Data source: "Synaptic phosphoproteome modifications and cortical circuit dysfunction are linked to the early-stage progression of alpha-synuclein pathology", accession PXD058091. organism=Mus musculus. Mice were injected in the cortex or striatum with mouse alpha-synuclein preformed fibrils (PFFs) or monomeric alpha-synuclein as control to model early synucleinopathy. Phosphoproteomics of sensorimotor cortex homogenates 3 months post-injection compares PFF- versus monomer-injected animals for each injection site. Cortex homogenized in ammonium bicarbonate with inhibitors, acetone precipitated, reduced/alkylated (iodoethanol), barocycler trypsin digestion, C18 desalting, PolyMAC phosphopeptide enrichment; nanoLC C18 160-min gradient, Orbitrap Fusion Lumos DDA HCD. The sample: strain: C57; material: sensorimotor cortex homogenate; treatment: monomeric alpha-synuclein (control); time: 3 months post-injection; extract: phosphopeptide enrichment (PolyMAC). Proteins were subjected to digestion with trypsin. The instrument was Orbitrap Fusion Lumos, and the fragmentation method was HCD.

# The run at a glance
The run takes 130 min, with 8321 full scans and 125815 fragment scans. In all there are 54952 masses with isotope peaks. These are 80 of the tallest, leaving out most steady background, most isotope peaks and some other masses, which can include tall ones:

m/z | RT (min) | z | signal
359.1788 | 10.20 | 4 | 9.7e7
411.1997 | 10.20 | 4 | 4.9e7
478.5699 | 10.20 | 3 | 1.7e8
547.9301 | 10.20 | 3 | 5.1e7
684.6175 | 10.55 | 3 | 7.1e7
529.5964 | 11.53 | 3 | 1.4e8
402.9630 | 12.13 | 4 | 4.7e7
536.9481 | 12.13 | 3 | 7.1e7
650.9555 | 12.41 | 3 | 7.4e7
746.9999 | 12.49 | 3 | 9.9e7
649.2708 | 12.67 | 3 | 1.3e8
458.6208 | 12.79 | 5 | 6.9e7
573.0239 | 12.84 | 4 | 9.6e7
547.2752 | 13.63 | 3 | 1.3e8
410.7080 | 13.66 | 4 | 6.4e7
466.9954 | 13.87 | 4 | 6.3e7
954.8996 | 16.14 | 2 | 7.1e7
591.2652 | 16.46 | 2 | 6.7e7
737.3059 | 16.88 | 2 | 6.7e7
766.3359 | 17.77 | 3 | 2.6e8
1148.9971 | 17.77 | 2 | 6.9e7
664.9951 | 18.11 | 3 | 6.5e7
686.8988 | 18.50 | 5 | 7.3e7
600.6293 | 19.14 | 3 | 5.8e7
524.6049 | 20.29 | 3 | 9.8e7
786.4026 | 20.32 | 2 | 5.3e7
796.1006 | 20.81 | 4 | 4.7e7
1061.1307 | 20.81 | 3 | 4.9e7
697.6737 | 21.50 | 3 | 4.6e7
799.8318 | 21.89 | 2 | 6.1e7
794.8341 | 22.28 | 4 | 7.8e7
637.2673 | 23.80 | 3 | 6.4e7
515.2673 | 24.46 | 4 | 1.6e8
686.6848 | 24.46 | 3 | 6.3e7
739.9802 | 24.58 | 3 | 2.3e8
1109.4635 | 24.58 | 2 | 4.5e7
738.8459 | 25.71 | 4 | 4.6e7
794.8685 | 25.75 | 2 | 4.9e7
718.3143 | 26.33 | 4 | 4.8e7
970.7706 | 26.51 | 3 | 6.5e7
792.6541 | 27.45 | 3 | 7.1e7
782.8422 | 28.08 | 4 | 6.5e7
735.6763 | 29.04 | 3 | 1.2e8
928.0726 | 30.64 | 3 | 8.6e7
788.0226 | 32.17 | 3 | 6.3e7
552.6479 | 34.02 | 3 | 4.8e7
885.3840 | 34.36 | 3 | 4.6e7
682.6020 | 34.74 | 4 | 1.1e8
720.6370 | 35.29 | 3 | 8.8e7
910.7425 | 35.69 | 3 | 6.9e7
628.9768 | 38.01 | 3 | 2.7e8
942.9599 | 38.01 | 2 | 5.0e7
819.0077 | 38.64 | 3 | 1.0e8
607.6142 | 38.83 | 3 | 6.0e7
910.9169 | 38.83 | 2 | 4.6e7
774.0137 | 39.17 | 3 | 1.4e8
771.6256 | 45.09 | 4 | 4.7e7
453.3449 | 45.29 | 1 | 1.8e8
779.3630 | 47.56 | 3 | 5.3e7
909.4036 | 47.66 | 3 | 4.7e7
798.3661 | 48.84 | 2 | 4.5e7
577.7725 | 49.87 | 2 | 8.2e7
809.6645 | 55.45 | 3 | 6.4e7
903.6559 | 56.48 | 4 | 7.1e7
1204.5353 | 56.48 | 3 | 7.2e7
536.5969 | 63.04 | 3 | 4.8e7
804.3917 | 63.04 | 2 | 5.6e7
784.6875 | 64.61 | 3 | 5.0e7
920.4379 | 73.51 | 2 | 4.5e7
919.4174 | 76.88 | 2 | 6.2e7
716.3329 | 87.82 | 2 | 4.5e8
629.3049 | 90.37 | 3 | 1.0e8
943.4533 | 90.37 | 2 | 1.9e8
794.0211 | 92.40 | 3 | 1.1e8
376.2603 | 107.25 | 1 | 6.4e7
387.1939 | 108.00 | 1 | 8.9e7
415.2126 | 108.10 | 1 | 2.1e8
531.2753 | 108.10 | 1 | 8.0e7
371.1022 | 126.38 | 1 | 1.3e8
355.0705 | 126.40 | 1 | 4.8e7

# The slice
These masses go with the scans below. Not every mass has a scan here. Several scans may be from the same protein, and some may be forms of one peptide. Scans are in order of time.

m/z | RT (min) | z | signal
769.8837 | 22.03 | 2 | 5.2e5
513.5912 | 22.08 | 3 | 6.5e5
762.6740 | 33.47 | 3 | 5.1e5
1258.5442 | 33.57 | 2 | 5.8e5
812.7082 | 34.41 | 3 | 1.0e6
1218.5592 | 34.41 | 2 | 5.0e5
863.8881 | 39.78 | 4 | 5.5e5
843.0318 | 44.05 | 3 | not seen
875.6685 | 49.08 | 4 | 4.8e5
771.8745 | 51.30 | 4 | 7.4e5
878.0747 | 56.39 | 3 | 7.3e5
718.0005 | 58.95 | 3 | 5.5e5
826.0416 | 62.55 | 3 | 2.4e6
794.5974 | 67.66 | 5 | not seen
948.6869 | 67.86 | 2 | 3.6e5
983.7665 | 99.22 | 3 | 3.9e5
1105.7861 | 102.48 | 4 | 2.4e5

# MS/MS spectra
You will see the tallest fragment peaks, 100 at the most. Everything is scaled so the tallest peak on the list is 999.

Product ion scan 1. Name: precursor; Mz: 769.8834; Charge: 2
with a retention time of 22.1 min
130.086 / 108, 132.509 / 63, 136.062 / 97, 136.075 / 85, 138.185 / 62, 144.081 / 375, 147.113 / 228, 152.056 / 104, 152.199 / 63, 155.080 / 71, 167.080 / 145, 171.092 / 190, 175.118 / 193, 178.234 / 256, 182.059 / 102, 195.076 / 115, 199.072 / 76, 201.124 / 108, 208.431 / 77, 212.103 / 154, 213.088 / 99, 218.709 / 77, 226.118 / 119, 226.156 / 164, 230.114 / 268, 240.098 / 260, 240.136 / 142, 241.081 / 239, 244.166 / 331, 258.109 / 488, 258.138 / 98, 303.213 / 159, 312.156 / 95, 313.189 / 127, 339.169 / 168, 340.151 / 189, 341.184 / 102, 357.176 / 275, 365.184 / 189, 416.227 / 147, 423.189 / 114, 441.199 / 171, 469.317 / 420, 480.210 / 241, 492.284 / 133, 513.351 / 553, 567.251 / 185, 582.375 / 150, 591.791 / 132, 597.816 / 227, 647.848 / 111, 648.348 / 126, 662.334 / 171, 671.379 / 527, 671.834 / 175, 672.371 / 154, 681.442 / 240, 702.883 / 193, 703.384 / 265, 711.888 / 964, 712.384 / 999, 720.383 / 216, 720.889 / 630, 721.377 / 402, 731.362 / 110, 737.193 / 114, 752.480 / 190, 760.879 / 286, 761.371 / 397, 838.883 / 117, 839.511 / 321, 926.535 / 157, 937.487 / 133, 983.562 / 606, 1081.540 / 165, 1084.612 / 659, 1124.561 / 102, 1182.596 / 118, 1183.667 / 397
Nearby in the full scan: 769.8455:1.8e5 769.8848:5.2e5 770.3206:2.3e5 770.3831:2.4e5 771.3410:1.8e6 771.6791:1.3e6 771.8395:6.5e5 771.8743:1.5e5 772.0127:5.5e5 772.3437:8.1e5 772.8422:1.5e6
Suggested sequence: QEVTGSSAVS(ph)PIRK
Match confidence: secure, 99%
Peaks accounted for: 147.11 [y1], 303.21 [y2], 513.35 [y4], 937.49 [y8], 1081.54 [y10], 1182.60 [y11], 258.11 [b2], 357.18 [b3], 130.09 [y1-NH3], 582.38 [y5-H3PO4], 662.33 [y5-H2O], 681.44 [y6-H3PO4], 752.48 [y7-H3PO4], 839.51 [y8-H3PO4], 926.54 [y9-H3PO4], 983.56 [y10-H3PO4], 492.28 [y10-H3PO4++], 1084.61 [y11-H3PO4], 240.10 [b2-H2O], 241.08 [b2-NH3], 339.17 [b3-H2O], 340.15 [b3-NH3], 441.20 [b4-NH3], 230.11 [a2], 720.89 [precursor-H3PO4++], 760.88 [precursor-H2O++], 761.37 [precursor-NH3++], 201.12 [int(VT)]

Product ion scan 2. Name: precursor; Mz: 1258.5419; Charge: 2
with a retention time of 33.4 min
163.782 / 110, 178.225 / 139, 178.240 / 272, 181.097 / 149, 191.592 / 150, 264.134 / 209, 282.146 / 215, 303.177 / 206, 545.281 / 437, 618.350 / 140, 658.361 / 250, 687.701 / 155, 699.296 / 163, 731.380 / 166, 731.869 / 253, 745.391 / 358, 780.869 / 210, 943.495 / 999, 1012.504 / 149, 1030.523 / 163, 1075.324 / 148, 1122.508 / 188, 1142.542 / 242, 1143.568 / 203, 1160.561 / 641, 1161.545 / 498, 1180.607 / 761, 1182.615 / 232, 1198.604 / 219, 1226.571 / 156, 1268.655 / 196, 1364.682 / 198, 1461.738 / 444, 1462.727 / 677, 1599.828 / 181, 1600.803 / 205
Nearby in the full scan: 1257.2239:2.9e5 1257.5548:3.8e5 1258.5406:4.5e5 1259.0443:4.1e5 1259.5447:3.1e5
Suggested sequence: AAPTTSSSSS(ph)PPS(ph)PASPTSLNQGAR
Match confidence: outside chance, 25%
Close rivals: AAPTTSSSSS(ph)PPSPAS(ph)PTSLNQGAR - outside chance, 15%; AAPTTS(ph)SSSSPPS(ph)PASPTSLNQGAR - outside chance, 5%; AAPTTSS(ph)SSSPPS(ph)PASPTSLNQGAR - outside chance, 5%
Fragments explained for the leading candidate: 303.18 [y3], 545.28 [y5], 658.36 [y6], 745.39 [y7], 943.50 [y9], 1030.52 [y10], 1198.60 [y12], 1012.50 [y10-H2O], 1180.61 [y12-H2O], 1364.68 [y14-H3PO4], 1461.74 [y15-H3PO4], 731.38 [y15-H3PO4++]

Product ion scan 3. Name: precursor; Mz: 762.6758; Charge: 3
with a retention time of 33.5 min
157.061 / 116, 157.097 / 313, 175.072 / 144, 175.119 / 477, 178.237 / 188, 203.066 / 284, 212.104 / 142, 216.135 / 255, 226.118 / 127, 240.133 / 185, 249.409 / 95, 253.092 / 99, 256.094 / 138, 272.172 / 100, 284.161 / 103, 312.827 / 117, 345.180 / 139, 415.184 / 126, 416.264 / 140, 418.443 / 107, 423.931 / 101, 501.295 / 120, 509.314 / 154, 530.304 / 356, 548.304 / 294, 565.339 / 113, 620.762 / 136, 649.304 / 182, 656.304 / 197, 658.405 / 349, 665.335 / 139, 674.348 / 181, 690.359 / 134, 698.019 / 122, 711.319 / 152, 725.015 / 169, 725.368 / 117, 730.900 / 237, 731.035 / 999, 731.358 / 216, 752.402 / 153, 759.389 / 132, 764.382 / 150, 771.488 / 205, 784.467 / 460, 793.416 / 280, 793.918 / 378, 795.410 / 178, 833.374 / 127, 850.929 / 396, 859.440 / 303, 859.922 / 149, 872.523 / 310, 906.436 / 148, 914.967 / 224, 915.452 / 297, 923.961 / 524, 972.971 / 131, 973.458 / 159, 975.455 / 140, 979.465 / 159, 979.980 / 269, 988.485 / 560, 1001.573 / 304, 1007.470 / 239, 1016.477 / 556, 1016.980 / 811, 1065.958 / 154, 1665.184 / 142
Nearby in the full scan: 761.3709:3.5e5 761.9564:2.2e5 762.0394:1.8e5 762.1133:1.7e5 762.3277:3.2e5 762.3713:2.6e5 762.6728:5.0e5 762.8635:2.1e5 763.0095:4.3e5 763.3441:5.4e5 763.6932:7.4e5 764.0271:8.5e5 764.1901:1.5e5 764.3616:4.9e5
Suggested sequence: GVSDEDT(ph)DEEKETLKNQLR
Match confidence: secure, 99%
Peaks accounted for: 175.12 [y1], 416.26 [y3], 530.30 [y4], 658.41 [y5], 771.49 [y6], 872.52 [y7], 1001.57 [y8], 501.30 [y8++], 565.34 [y9++], 157.10 [b2], 793.42 [y13-H3PO4++], 850.93 [y14-H3PO4++], 915.45 [y15-H3PO4++], 972.97 [y16-H3PO4++], 1016.48 [y17-H3PO4++], 226.12 [b3-H2O], 1007.47 [b18-H3PO4++], 216.14 [a3], 793.92 [y13-H3PO4++ isotope], 1016.98 [y17-H3PO4++ isotope]

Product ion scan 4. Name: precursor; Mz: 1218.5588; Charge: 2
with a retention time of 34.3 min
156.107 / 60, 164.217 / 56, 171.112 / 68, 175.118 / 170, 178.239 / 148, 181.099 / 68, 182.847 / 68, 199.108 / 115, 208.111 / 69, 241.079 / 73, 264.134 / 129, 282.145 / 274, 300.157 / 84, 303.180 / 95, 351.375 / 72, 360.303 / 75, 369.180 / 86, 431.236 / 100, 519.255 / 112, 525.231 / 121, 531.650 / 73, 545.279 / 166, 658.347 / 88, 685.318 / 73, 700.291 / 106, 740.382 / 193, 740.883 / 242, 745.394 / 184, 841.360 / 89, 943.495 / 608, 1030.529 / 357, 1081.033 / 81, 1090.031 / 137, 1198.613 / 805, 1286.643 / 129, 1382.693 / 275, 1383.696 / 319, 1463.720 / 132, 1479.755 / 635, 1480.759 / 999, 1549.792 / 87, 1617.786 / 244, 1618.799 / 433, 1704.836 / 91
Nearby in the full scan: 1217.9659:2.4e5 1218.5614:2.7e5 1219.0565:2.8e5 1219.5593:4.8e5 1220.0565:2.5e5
Suggested sequence: AAPTTSSSSS(ph)PPSPASPTSLNQGAR
Match confidence: outside chance, 35%
Close rivals: AAPTTSSS(ph)SSPPSPASPTSLNQGAR - outside chance, 15%; AAPTTSS(ph)SSSPPSPASPTSLNQGAR - outside chance, 10%; AAPTTS(ph)SSSSPPSPASPTSLNQGAR - outside chance, 10%
Fragments explained for the leading candidate: 175.12 [y1], 303.18 [y3], 431.24 [y4], 545.28 [y5], 745.39 [y7], 943.50 [y9], 1030.53 [y10], 1198.61 [y12], 1382.69 [y14], 1479.76 [y15], 740.38 [y15++], 685.32 [b8-H2O], 171.11 [int(PT-CO)], 181.10 [int(PT-H2O)], 199.11 [int(PT)], 264.13 [int(PPS-H2O)], 282.15 [int(PPS)], 300.16 [int(PTT)], 740.88 [y15++ isotope], 1383.70 [y14 isotope], 1480.76 [y15 isotope]

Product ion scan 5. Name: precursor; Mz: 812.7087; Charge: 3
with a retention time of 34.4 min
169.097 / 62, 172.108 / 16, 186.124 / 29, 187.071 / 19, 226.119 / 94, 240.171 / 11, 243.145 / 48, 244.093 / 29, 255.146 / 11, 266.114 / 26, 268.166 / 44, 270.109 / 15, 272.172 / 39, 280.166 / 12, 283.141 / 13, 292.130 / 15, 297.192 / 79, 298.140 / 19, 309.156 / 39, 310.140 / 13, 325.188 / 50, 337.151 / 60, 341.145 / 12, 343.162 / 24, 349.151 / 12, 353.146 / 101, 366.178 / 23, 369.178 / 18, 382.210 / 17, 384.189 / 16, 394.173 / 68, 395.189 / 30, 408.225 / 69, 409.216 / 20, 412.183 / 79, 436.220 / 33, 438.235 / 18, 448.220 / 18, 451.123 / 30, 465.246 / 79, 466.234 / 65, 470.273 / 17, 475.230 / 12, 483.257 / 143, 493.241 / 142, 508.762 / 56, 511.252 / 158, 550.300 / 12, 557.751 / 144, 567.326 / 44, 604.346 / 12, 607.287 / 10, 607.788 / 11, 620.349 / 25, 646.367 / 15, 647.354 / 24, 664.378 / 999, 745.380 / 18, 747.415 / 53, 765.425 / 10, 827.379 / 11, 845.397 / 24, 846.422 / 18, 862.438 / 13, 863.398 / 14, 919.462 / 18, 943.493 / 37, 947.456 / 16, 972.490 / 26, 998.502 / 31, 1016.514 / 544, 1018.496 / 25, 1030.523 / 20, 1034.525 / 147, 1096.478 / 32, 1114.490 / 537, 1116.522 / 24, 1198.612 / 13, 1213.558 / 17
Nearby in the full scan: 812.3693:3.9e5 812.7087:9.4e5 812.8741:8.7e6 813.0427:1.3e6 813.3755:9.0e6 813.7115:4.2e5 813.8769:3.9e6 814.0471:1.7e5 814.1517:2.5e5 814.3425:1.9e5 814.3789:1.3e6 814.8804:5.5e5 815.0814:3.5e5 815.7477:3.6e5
Suggested sequence: AAPTTSSSSS(ph)PPSPASPTSLNQGAR
Match confidence: outside chance, 20%
Close rivals: AAPTTSSSSSPPS(ph)PASPTSLNQGAR - outside chance, 10%; AAPTTSSSS(ph)SPPSPASPTSLNQGAR - outside chance, 5%; AAPTTS(ph)SSSSPPSPASPTSLNQGAR - outside chance, 5%
Fragments explained for the leading candidate: 943.49 [y9], 1030.52 [y10], 1198.61 [y12], 511.25 [b6-H2O]

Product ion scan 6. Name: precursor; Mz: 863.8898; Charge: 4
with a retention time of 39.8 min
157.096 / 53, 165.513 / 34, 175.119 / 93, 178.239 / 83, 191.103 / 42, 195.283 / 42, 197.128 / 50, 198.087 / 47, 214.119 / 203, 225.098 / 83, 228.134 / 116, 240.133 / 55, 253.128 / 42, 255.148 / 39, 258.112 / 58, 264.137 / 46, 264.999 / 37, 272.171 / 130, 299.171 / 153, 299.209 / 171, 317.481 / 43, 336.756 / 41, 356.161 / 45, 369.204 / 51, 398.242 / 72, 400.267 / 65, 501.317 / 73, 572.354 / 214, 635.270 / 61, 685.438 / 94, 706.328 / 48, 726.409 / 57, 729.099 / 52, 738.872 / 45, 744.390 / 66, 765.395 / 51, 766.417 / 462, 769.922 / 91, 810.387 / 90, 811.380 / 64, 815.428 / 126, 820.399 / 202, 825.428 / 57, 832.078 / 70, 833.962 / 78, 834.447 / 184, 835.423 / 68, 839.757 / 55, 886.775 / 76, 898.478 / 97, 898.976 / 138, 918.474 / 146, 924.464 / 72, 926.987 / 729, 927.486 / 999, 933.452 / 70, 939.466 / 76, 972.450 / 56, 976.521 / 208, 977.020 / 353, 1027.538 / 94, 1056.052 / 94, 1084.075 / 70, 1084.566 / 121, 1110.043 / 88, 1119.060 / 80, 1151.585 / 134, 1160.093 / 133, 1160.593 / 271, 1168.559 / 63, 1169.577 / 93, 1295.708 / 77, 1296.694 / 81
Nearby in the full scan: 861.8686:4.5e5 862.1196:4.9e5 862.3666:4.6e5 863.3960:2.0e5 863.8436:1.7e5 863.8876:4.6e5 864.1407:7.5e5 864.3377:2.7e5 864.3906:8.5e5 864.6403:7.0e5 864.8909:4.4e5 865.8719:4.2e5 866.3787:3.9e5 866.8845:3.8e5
Suggested sequence: VGGLAS(ph)GTGS(ph)ATS(ph)GGTVGEQSRPGAQEQLATKPR
Match confidence: outside chance, 15%
Close rivals: VGGLAS(ph)GT(ph)GS(ph)ATSGGTVGEQSRPGAQEQLATKPR - outside chance, 10%; VGGLASGT(ph)GS(ph)ATS(ph)GGTVGEQSRPGAQEQLATKPR - outside chance, 10%; VGGLAS(ph)GT(ph)GSATS(ph)GGTVGEQSRPGAQEQLATKPR - outside chance, 10%
Fragments explained for the leading candidate: 175.12 [y1], 272.17 [y2], 400.27 [y3], 501.32 [y4], 572.35 [y5], 685.44 [y6], 1295.71 [y12], 726.41 [y13++], 769.92 [y14++], 833.96 [y15++], 898.48 [y16++], 926.99 [y17++], 976.52 [y18++], 1084.08 [y21++], 157.10 [b2], 214.12 [b3], 398.24 [b5], 255.15 [y2-NH3], 918.47 [y17-NH3++], 228.13 [int(GGL)], 299.17 [int(GGLA)], 898.98 [y16++ isotope], 927.49 [y17++ isotope], 977.02 [y18++ isotope]

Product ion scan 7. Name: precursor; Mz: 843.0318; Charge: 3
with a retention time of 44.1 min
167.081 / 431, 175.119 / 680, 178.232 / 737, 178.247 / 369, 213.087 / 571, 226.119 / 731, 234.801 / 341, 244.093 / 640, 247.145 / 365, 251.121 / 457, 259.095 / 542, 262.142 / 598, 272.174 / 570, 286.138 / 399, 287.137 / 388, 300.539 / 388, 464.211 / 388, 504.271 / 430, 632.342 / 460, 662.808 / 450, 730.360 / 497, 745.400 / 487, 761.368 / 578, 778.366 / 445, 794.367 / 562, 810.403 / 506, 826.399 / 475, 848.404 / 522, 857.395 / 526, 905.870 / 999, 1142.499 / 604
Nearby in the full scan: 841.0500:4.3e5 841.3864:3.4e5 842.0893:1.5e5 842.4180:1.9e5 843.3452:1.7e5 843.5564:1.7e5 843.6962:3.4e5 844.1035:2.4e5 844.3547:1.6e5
Suggested sequence: GDAAGDKLELSEDS(ph)PNSEQELDK
Match confidence: uncertain, 60%
Close rivals: GDAAGDKLELS(ph)EDSPNSEQELDK - outside chance, 30%
Fragments explained for the leading candidate: 262.14 [y2], 504.27 [y4], 761.37 [y6], 848.40 [y7], 1142.50 [y20++], 244.09 [b3], 857.40 [b9]

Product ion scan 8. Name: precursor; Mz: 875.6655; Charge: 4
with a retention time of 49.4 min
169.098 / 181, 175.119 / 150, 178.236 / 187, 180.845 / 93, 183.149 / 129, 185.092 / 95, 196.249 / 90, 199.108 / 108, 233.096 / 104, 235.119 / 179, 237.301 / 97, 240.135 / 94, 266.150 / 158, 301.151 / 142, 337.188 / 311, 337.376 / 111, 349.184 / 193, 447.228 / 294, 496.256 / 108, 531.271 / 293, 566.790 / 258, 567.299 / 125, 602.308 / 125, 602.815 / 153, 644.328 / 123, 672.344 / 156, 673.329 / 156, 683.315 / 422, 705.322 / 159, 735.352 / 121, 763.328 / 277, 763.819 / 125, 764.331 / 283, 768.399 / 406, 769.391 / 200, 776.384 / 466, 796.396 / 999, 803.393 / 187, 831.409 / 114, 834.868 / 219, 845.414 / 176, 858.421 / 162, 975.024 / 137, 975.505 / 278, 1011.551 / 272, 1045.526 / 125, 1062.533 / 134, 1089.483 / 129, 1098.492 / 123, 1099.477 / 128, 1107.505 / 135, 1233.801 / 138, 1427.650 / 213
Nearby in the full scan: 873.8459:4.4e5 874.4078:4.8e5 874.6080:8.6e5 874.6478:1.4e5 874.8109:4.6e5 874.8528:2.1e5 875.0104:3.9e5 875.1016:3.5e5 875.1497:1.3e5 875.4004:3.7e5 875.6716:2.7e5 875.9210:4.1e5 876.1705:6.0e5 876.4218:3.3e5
Suggested sequence: RPGNEELPPAAATGATSLVAAPHSSSSS(ph)PSKDSSR
Match confidence: favoured, 80%
Peaks accounted for: 175.12 [y1], 349.18 [y3], 776.38 [y7], 763.33 [y14++], 1098.49 [y22++], 683.32 [b6], 796.40 [b7], 447.23 [b8++], 531.27 [b10++], 566.79 [b11++], 602.31 [b12++], 845.41 [y8-H3PO4], 1427.65 [y14-H3PO4], 1089.48 [y22-H2O++], 644.33 [b13-NH3++], 672.34 [b14-H2O++], 768.40 [a7], 169.10 [int(PA)], 185.09 [int(PS)], 235.12 [int(PH)], 240.14 [int(PAA)], 266.15 [int(PPA)], 301.15 [int(AATG)], 337.19 [int(PPAA)], 602.82 [b12++ isotope]

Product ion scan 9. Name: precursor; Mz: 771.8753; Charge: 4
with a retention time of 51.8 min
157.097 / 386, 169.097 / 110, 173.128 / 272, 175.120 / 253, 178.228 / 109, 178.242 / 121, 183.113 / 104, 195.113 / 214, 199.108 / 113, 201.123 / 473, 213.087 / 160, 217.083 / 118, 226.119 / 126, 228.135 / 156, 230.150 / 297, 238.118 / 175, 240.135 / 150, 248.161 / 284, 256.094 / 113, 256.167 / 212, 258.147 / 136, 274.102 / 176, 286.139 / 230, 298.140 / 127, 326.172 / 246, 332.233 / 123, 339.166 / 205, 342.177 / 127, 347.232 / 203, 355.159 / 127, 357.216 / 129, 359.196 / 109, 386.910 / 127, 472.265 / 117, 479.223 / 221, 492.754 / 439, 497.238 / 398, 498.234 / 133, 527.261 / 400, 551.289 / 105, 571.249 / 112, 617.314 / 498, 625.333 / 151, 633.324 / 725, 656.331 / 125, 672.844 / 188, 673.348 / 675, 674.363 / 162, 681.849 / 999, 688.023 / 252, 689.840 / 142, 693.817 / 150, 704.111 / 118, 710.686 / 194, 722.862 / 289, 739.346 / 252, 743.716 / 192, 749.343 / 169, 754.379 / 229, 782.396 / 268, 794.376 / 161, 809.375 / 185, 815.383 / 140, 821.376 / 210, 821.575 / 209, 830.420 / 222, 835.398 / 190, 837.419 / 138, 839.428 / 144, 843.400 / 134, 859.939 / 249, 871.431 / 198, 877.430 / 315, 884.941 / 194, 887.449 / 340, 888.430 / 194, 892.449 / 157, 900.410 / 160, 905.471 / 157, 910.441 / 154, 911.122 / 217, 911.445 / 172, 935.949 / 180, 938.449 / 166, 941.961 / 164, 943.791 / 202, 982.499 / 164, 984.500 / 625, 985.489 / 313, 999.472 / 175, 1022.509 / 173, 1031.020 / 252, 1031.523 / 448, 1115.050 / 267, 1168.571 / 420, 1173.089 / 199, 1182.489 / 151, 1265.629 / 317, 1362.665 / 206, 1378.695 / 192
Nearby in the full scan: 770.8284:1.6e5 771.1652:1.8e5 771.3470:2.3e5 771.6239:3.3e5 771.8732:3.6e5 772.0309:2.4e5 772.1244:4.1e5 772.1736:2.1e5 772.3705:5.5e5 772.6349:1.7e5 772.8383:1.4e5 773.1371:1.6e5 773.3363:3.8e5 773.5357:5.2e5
Suggested sequence: not identified

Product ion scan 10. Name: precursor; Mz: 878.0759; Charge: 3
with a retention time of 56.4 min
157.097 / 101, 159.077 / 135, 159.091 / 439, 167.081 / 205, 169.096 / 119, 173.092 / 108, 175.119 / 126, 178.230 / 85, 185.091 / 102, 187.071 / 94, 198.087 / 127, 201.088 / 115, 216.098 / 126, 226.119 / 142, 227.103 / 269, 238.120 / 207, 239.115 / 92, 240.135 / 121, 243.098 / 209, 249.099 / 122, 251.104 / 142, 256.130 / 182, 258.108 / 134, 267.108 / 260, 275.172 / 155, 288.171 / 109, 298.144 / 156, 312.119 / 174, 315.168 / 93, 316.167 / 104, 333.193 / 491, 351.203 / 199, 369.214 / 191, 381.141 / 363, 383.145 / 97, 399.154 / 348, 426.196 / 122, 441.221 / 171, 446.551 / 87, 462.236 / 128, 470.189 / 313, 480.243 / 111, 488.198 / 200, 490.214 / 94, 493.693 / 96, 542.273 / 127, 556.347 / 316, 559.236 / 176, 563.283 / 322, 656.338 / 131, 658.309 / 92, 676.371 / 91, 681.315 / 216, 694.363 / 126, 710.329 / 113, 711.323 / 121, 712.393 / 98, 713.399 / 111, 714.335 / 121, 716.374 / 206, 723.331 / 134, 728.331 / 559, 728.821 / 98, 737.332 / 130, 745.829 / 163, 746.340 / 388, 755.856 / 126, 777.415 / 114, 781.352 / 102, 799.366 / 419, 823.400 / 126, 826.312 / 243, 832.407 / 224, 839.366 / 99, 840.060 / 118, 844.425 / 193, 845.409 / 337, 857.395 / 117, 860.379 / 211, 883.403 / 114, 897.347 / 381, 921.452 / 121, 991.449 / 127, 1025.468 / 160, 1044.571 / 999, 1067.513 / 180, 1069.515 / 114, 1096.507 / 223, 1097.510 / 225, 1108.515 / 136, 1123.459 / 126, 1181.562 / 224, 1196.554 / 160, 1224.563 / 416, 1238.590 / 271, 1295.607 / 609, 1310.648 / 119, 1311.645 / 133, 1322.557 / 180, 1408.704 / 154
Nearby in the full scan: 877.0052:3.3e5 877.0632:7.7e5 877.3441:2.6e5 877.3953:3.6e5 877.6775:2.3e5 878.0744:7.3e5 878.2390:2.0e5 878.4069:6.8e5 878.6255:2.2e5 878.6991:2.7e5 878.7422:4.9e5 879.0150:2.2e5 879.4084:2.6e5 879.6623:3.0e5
Suggested sequence: RQSS(ph)TADAPEAQHEPGITITEWK
Match confidence: uncertain, 45%
Close rivals: RQS(ph)STADAPEAQHEPGITITEWK - outside chance, 30%; RQSST(ph)ADAPEAQHEPGITITEWK - outside chance, 25%
Fragments explained for the leading candidate: 333.19 [y2], 462.24 [y3], 563.28 [y4], 676.37 [y5], 777.42 [y6], 1044.57 [y9], 826.31 [b7], 897.35 [b8], 316.17 [y2-NH3], 441.22 [b4-H3PO4], 542.27 [b5-H3PO4], 728.33 [b7-H3PO4], 799.37 [b8-H3PO4], 1025.47 [b10-H3PO4], 1096.51 [b11-H3PO4], 1224.56 [b12-H3PO4], 681.32 [b13-H3PO4++], 745.83 [b14-H3PO4++], 845.41 [precursor-H3PO4+++], 258.11 [int(ADA)], 369.21 [int(PGIT)], 426.20 [int(PEAQ)], 159.09 [imm W], 1097.51 [b11-H3PO4 isotope]

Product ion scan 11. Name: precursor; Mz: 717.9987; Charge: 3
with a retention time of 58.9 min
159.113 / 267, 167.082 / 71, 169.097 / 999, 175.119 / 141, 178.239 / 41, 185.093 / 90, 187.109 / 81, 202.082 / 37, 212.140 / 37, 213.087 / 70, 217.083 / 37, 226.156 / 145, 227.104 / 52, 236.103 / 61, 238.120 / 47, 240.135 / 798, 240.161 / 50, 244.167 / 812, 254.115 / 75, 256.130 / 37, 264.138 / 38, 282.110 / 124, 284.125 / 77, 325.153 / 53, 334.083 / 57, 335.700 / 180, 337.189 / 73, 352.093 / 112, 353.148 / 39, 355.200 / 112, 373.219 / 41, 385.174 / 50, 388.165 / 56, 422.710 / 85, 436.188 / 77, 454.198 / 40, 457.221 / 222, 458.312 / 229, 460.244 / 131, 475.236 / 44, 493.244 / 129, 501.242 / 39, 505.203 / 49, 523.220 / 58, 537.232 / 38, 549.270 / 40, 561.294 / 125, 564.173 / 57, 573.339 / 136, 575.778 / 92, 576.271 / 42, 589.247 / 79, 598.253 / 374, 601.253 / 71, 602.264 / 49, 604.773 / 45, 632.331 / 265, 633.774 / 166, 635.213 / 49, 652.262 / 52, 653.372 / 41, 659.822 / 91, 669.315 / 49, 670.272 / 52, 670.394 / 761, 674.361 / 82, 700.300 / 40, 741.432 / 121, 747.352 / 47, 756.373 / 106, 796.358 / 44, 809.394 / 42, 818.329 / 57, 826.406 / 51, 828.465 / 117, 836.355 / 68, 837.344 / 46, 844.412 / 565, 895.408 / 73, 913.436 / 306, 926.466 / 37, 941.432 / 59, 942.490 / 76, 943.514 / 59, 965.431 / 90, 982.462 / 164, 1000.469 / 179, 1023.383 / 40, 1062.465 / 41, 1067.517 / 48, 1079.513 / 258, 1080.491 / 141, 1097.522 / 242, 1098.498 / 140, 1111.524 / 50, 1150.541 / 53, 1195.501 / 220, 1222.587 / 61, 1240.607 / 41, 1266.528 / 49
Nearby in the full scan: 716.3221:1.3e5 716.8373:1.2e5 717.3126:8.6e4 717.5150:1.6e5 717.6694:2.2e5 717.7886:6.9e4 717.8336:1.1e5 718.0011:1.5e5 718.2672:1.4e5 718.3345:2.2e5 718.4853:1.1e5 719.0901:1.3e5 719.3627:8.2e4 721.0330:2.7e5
Suggested sequence: SVSYHLS(ph)PEENSAPDALVR isolated at M+1
Match confidence: probable, 90%
Close rivals: S(ph)VSYHLSPEENSAPDALVR isolated at M+1 - outside chance, 5%
Fragments explained for the leading candidate: 175.12 [y1], 458.31 [y4], 573.34 [y5], 670.39 [y6], 335.70 [y6++], 741.43 [y7], 828.47 [y8], 187.11 [b2], 653.37 [y6-NH3], 169.10 [b2-H2O], 256.13 [b3-H2O], 756.37 [b7-H3PO4], 982.46 [b9-H3PO4], 1111.52 [b10-H3PO4], 159.11 [a2], 284.13 [int(APD)], 388.17 [int(SYH)]

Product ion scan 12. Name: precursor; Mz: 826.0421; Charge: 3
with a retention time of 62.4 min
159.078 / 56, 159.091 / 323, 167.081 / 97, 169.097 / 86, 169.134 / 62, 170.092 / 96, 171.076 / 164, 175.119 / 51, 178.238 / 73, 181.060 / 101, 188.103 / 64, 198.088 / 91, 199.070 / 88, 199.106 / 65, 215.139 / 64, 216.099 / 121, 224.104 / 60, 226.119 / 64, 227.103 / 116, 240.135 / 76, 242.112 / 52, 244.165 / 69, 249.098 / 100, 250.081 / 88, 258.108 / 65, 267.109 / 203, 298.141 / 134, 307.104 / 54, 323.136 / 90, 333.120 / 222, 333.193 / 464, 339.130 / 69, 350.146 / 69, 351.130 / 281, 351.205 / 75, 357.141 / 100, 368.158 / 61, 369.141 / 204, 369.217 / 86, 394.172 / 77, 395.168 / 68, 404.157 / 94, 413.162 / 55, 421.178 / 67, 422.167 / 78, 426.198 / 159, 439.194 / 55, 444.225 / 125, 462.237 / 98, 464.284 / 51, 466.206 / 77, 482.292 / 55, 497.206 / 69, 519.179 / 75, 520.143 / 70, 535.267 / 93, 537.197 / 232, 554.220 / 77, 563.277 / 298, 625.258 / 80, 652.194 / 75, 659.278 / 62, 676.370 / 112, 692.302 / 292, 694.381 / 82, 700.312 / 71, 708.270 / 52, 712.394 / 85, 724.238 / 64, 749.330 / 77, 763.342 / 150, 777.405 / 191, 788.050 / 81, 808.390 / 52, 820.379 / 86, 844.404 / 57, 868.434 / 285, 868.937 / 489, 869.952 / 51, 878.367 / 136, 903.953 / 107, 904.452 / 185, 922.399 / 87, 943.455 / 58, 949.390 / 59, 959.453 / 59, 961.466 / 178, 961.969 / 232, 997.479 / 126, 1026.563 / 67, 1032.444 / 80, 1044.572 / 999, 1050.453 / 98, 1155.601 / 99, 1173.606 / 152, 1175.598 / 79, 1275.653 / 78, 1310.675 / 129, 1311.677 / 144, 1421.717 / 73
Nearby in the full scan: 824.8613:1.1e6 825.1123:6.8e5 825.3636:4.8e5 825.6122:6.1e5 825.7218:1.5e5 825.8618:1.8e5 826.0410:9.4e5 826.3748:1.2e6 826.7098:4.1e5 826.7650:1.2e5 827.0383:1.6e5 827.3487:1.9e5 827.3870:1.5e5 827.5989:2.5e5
Suggested sequence: QSS(ph)TADAPEAQHEPGITITEWK
Match confidence: favoured, 65%
Close rivals: QSST(ph)ADAPEAQHEPGITITEWK - outside chance, 30%
Fragments explained for the leading candidate: 333.19 [y2], 462.24 [y3], 563.28 [y4], 676.37 [y5], 777.41 [y6], 1044.57 [y9], 1173.61 [y10], 1310.68 [y11], 868.43 [y15++], 903.95 [y16++], 961.47 [y17++], 216.10 [b2], 444.23 [y3-H2O], 1026.56 [y9-H2O], 1155.60 [y10-H2O], 1421.72 [y12-NH3], 198.09 [b2-H2O], 199.07 [b2-NH3], 652.19 [b6-H2O], 708.27 [b13-NH3++], 188.10 [a2], 820.38 [precursor-NH3+++], 258.11 [int(ADA)], 298.14 [int(APE)], 395.17 [int(QHE)], 426.20 [int(PEAQ)], 466.21 [int(EAQH)], 692.30 [int(PEAQHE)], 159.09 [imm W], 868.94 [y15++ isotope], 904.45 [y16++ isotope], 961.97 [y17++ isotope], 1311.68 [y11 isotope]

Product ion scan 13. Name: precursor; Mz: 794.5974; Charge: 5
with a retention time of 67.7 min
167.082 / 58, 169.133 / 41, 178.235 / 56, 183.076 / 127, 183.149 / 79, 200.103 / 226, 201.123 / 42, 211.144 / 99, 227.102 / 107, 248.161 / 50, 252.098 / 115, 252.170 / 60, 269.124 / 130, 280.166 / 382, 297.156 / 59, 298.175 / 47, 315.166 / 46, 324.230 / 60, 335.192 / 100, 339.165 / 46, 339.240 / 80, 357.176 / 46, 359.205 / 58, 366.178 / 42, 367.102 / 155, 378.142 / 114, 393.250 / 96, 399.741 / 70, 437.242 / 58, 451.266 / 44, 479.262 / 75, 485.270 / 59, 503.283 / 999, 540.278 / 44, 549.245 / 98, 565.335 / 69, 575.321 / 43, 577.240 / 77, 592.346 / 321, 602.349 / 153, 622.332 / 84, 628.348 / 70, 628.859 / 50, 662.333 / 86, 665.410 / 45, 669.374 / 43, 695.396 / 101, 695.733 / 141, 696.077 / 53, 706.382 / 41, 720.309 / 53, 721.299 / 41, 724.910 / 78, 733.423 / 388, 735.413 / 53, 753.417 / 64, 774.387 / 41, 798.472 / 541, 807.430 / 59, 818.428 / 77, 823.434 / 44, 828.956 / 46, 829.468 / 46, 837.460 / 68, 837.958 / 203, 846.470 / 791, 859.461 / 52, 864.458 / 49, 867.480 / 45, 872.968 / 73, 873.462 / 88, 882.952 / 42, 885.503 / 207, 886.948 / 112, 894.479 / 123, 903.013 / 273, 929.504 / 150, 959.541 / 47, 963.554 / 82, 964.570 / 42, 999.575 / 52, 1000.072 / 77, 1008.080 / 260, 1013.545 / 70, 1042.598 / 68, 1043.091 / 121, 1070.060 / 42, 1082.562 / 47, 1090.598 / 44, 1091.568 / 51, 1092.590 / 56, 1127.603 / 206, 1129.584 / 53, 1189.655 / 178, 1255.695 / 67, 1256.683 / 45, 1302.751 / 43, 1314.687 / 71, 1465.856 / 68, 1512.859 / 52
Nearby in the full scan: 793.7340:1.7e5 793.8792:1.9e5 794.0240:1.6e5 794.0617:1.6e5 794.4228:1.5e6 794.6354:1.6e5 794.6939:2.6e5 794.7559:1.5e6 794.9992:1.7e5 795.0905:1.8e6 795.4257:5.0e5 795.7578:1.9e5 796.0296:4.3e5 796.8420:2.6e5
Suggested sequence: unidentified

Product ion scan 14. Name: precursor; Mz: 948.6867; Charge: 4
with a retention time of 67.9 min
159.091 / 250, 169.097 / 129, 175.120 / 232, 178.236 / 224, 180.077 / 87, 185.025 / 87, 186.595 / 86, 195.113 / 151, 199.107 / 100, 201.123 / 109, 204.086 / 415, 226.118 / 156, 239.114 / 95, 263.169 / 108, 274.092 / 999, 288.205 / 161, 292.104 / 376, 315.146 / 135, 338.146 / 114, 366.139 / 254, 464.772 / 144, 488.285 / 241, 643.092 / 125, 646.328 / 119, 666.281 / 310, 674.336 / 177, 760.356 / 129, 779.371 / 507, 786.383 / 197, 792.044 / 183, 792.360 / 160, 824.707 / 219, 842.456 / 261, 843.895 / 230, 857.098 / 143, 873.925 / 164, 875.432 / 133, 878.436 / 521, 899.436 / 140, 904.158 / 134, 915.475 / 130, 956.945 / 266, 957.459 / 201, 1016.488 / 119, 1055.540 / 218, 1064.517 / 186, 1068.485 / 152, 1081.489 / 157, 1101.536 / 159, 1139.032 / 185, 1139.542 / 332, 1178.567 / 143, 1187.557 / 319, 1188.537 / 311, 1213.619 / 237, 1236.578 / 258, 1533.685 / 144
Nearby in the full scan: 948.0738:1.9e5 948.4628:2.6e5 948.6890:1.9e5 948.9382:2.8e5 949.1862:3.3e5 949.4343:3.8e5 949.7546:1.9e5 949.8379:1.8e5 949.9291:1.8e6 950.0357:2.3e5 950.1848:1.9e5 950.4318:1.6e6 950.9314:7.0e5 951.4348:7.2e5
Suggested sequence: EHAQEAIVWQQPPPTS(ph)PEPLEDEDRQTDAELR
Match confidence: favoured, 80%
Close rivals: EHAQEAIVWQQPPPT(ph)SPEPLEDEDRQTDAELR - outside chance, 10%
Fragments explained for the leading candidate: 175.12 [y1], 288.21 [y2], 488.29 [y4], 843.90 [y14++], 956.95 [y16++], 792.36 [y20+++], 824.71 [y21+++], 338.15 [b3], 666.28 [b6], 779.37 [b7], 878.44 [b8], 1064.52 [b9], 786.38 [y13-H2O++], 1139.03 [y20-H3PO4++], 1187.56 [y21-H3PO4++], 239.11 [a2], 159.09 [imm W], 1139.54 [y20-H3PO4++ isotope]

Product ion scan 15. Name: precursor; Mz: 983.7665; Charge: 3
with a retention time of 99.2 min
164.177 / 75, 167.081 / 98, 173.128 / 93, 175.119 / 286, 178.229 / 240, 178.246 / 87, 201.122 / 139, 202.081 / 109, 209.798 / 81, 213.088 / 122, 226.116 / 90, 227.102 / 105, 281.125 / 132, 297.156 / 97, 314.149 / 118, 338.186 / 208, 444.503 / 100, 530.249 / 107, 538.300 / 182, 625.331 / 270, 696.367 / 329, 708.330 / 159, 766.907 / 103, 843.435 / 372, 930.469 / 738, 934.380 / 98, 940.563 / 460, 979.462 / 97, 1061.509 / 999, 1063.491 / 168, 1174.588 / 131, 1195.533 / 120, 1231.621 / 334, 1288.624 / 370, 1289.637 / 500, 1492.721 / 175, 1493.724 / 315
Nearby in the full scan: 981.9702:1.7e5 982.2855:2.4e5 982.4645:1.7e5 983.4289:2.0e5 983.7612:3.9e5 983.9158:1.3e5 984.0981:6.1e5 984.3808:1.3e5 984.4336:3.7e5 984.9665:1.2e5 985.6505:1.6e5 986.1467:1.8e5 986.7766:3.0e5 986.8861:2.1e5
Suggested sequence: ASS(ph)PNSTVSNNSTEGFGGIMSFASSLYR isolated at M+1
Match confidence: uncertain, 45%
Close rivals: AS(ph)SPNSTVSNNSTEGFGGIMSFASSLYR isolated at M+1 - outside chance, 10%; ASSPNS(ph)TVSNNSTEGFGGIMSFASSLYR isolated at M+1 - outside chance, 10%; ASSPNSTVS(ph)NNSTEGFGGIMSFASSLYR isolated at M+1 - outside chance, 10%
Fragments explained for the leading candidate: 175.12 [y1], 338.19 [y2], 538.30 [y4], 625.33 [y5], 696.37 [y6], 843.44 [y7], 930.47 [y8], 1061.51 [y9], 1174.59 [y10], 1231.62 [y11], 1288.62 [y12], 1492.72 [y14], 173.13 [int(TV-CO)], 201.12 [int(TV)], 202.08 [int(NS)], 1289.64 [y12 isotope], 1493.72 [y14 isotope]

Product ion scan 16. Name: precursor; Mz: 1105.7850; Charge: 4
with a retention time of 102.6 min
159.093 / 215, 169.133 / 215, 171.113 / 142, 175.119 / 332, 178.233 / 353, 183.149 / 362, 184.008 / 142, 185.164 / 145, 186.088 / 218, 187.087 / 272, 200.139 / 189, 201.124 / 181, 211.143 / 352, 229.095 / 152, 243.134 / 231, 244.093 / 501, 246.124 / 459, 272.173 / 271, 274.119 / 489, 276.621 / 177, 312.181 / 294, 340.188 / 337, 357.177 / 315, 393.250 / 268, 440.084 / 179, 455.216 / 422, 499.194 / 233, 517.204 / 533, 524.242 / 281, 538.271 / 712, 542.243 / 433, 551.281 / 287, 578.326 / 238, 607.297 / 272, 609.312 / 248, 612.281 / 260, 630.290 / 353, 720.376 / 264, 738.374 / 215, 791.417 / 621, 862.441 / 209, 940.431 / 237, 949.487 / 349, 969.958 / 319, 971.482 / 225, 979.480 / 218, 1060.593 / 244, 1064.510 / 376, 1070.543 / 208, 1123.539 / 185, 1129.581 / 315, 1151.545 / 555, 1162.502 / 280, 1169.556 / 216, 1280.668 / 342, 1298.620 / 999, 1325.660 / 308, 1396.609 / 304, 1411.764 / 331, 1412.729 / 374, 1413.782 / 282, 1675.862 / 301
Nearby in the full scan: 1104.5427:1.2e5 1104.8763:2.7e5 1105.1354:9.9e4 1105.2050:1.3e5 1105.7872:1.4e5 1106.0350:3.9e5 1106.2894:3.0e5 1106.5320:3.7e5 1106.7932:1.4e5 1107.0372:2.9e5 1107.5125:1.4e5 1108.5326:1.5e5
Suggested sequence: SWQDLIETPLTSSGLHYLQTLPLEDSVFSDSAAIS(ph)PEHR
Match confidence: probable, 90%
Peaks accounted for: 175.12 [y1], 312.18 [y2], 538.27 [y4], 524.24 [y9++], 1162.50 [y10], 1396.61 [y12], 274.12 [b2], 517.20 [b4], 630.29 [b5], 607.30 [y5-H3PO4], 720.38 [y6-H3PO4], 791.42 [y7-H3PO4], 862.44 [y8-H3PO4], 949.49 [y9-H3PO4], 1064.51 [y10-H3PO4], 1151.55 [y11-H3PO4], 1298.62 [y12-H3PO4], 969.96 [y18-H3PO4++], 499.19 [b4-H2O], 612.28 [b5-H2O], 246.12 [a2], 171.11 [int(GL)], 183.15 [int(PL-CO)], 211.14 [int(PL)], 243.13 [int(IE)], 244.09 [int(QD)], 340.19 [int(PLE)], 357.18 [int(QDL)], 455.22 [int(PLED)], 159.09 [imm W]

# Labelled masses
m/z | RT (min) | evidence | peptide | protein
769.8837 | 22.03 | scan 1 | QEVTGSSAVS(ph)PIRK | Cnksr2
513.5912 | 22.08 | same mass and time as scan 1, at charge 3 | QEVTGSSAVS(ph)PIRK | Cnksr2
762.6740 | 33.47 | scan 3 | GVSDEDT(ph)DEEKETLKNQLR | Rabgap1
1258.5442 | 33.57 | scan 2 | AAPTTSSSSS(ph)PPS(ph)PASPTSLNQGAR (only a guess) | Skt, if the peptide is right
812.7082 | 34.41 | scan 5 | AAPTTSSSSS(ph)PPSPASPTSLNQGAR (only a guess) | Skt, if the peptide is right
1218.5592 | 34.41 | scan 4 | AAPTTSSSSS(ph)PPSPASPTSLNQGAR (only a guess) | Skt, if the peptide is right
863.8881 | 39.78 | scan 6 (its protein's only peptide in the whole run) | VGGLAS(ph)GTGS(ph)ATS(ph)GGTVGEQSRPGAQEQLATKPR (only a guess) | Gjc2, if the peptide is right (rests on one peptide)
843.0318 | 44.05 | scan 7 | GDAAGDKLELSEDS(ph)PNSEQELDK (site uncertain) | Skt
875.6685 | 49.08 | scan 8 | RPGNEELPPAAATGATSLVAAPHSSSSS(ph)PSKDSSR (uncertain) | Gapvd1, if the peptide is right
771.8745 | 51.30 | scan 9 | not assigned | -
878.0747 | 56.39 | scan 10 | RQSS(ph)TADAPEAQHEPGITITEWK (site uncertain) | Phkb
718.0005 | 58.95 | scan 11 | SVSYHLS(ph)PEENSAPDALVR isolated at M+1 (site uncertain) | Ppp1r16a
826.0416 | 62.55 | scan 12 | QSS(ph)TADAPEAQHEPGITITEWK (site uncertain) | Phkb
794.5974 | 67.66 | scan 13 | not assigned | -
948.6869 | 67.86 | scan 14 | EHAQEAIVWQQPPPTS(ph)PEPLEDEDRQTDAELR (site uncertain) | Ppp1r16a
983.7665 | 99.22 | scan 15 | ASS(ph)PNSTVSNNSTEGFGGIMSFASSLYR isolated at M+1 (only a guess) | Madd, if the peptide is right
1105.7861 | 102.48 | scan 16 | SWQDLIETPLTSSGLHYLQTLPLEDSVFSDSAAIS(ph)PEHR | Cnksr2

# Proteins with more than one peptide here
- Scans 1 and 16: 2 peptides of Connector enhancer of kinase suppressor of ras 2 (Cnksr2, Q80YA9). These scans cover residues 747-760 and 767-805 of its 1032 residues.
- Scans 10 and 12: 2 peptides of Phosphorylase b kinase regulatory subunit beta (Phkb, Q7TSH2). These scans cover residues 690-712 of its 1085 residues.
- Scans 11 and 14: 2 peptides of Protein phosphatase 1 regulatory subunit 16A (Ppp1r16a, Q923M0). These scans cover residues 364-395 and 430-448 of its 524 residues.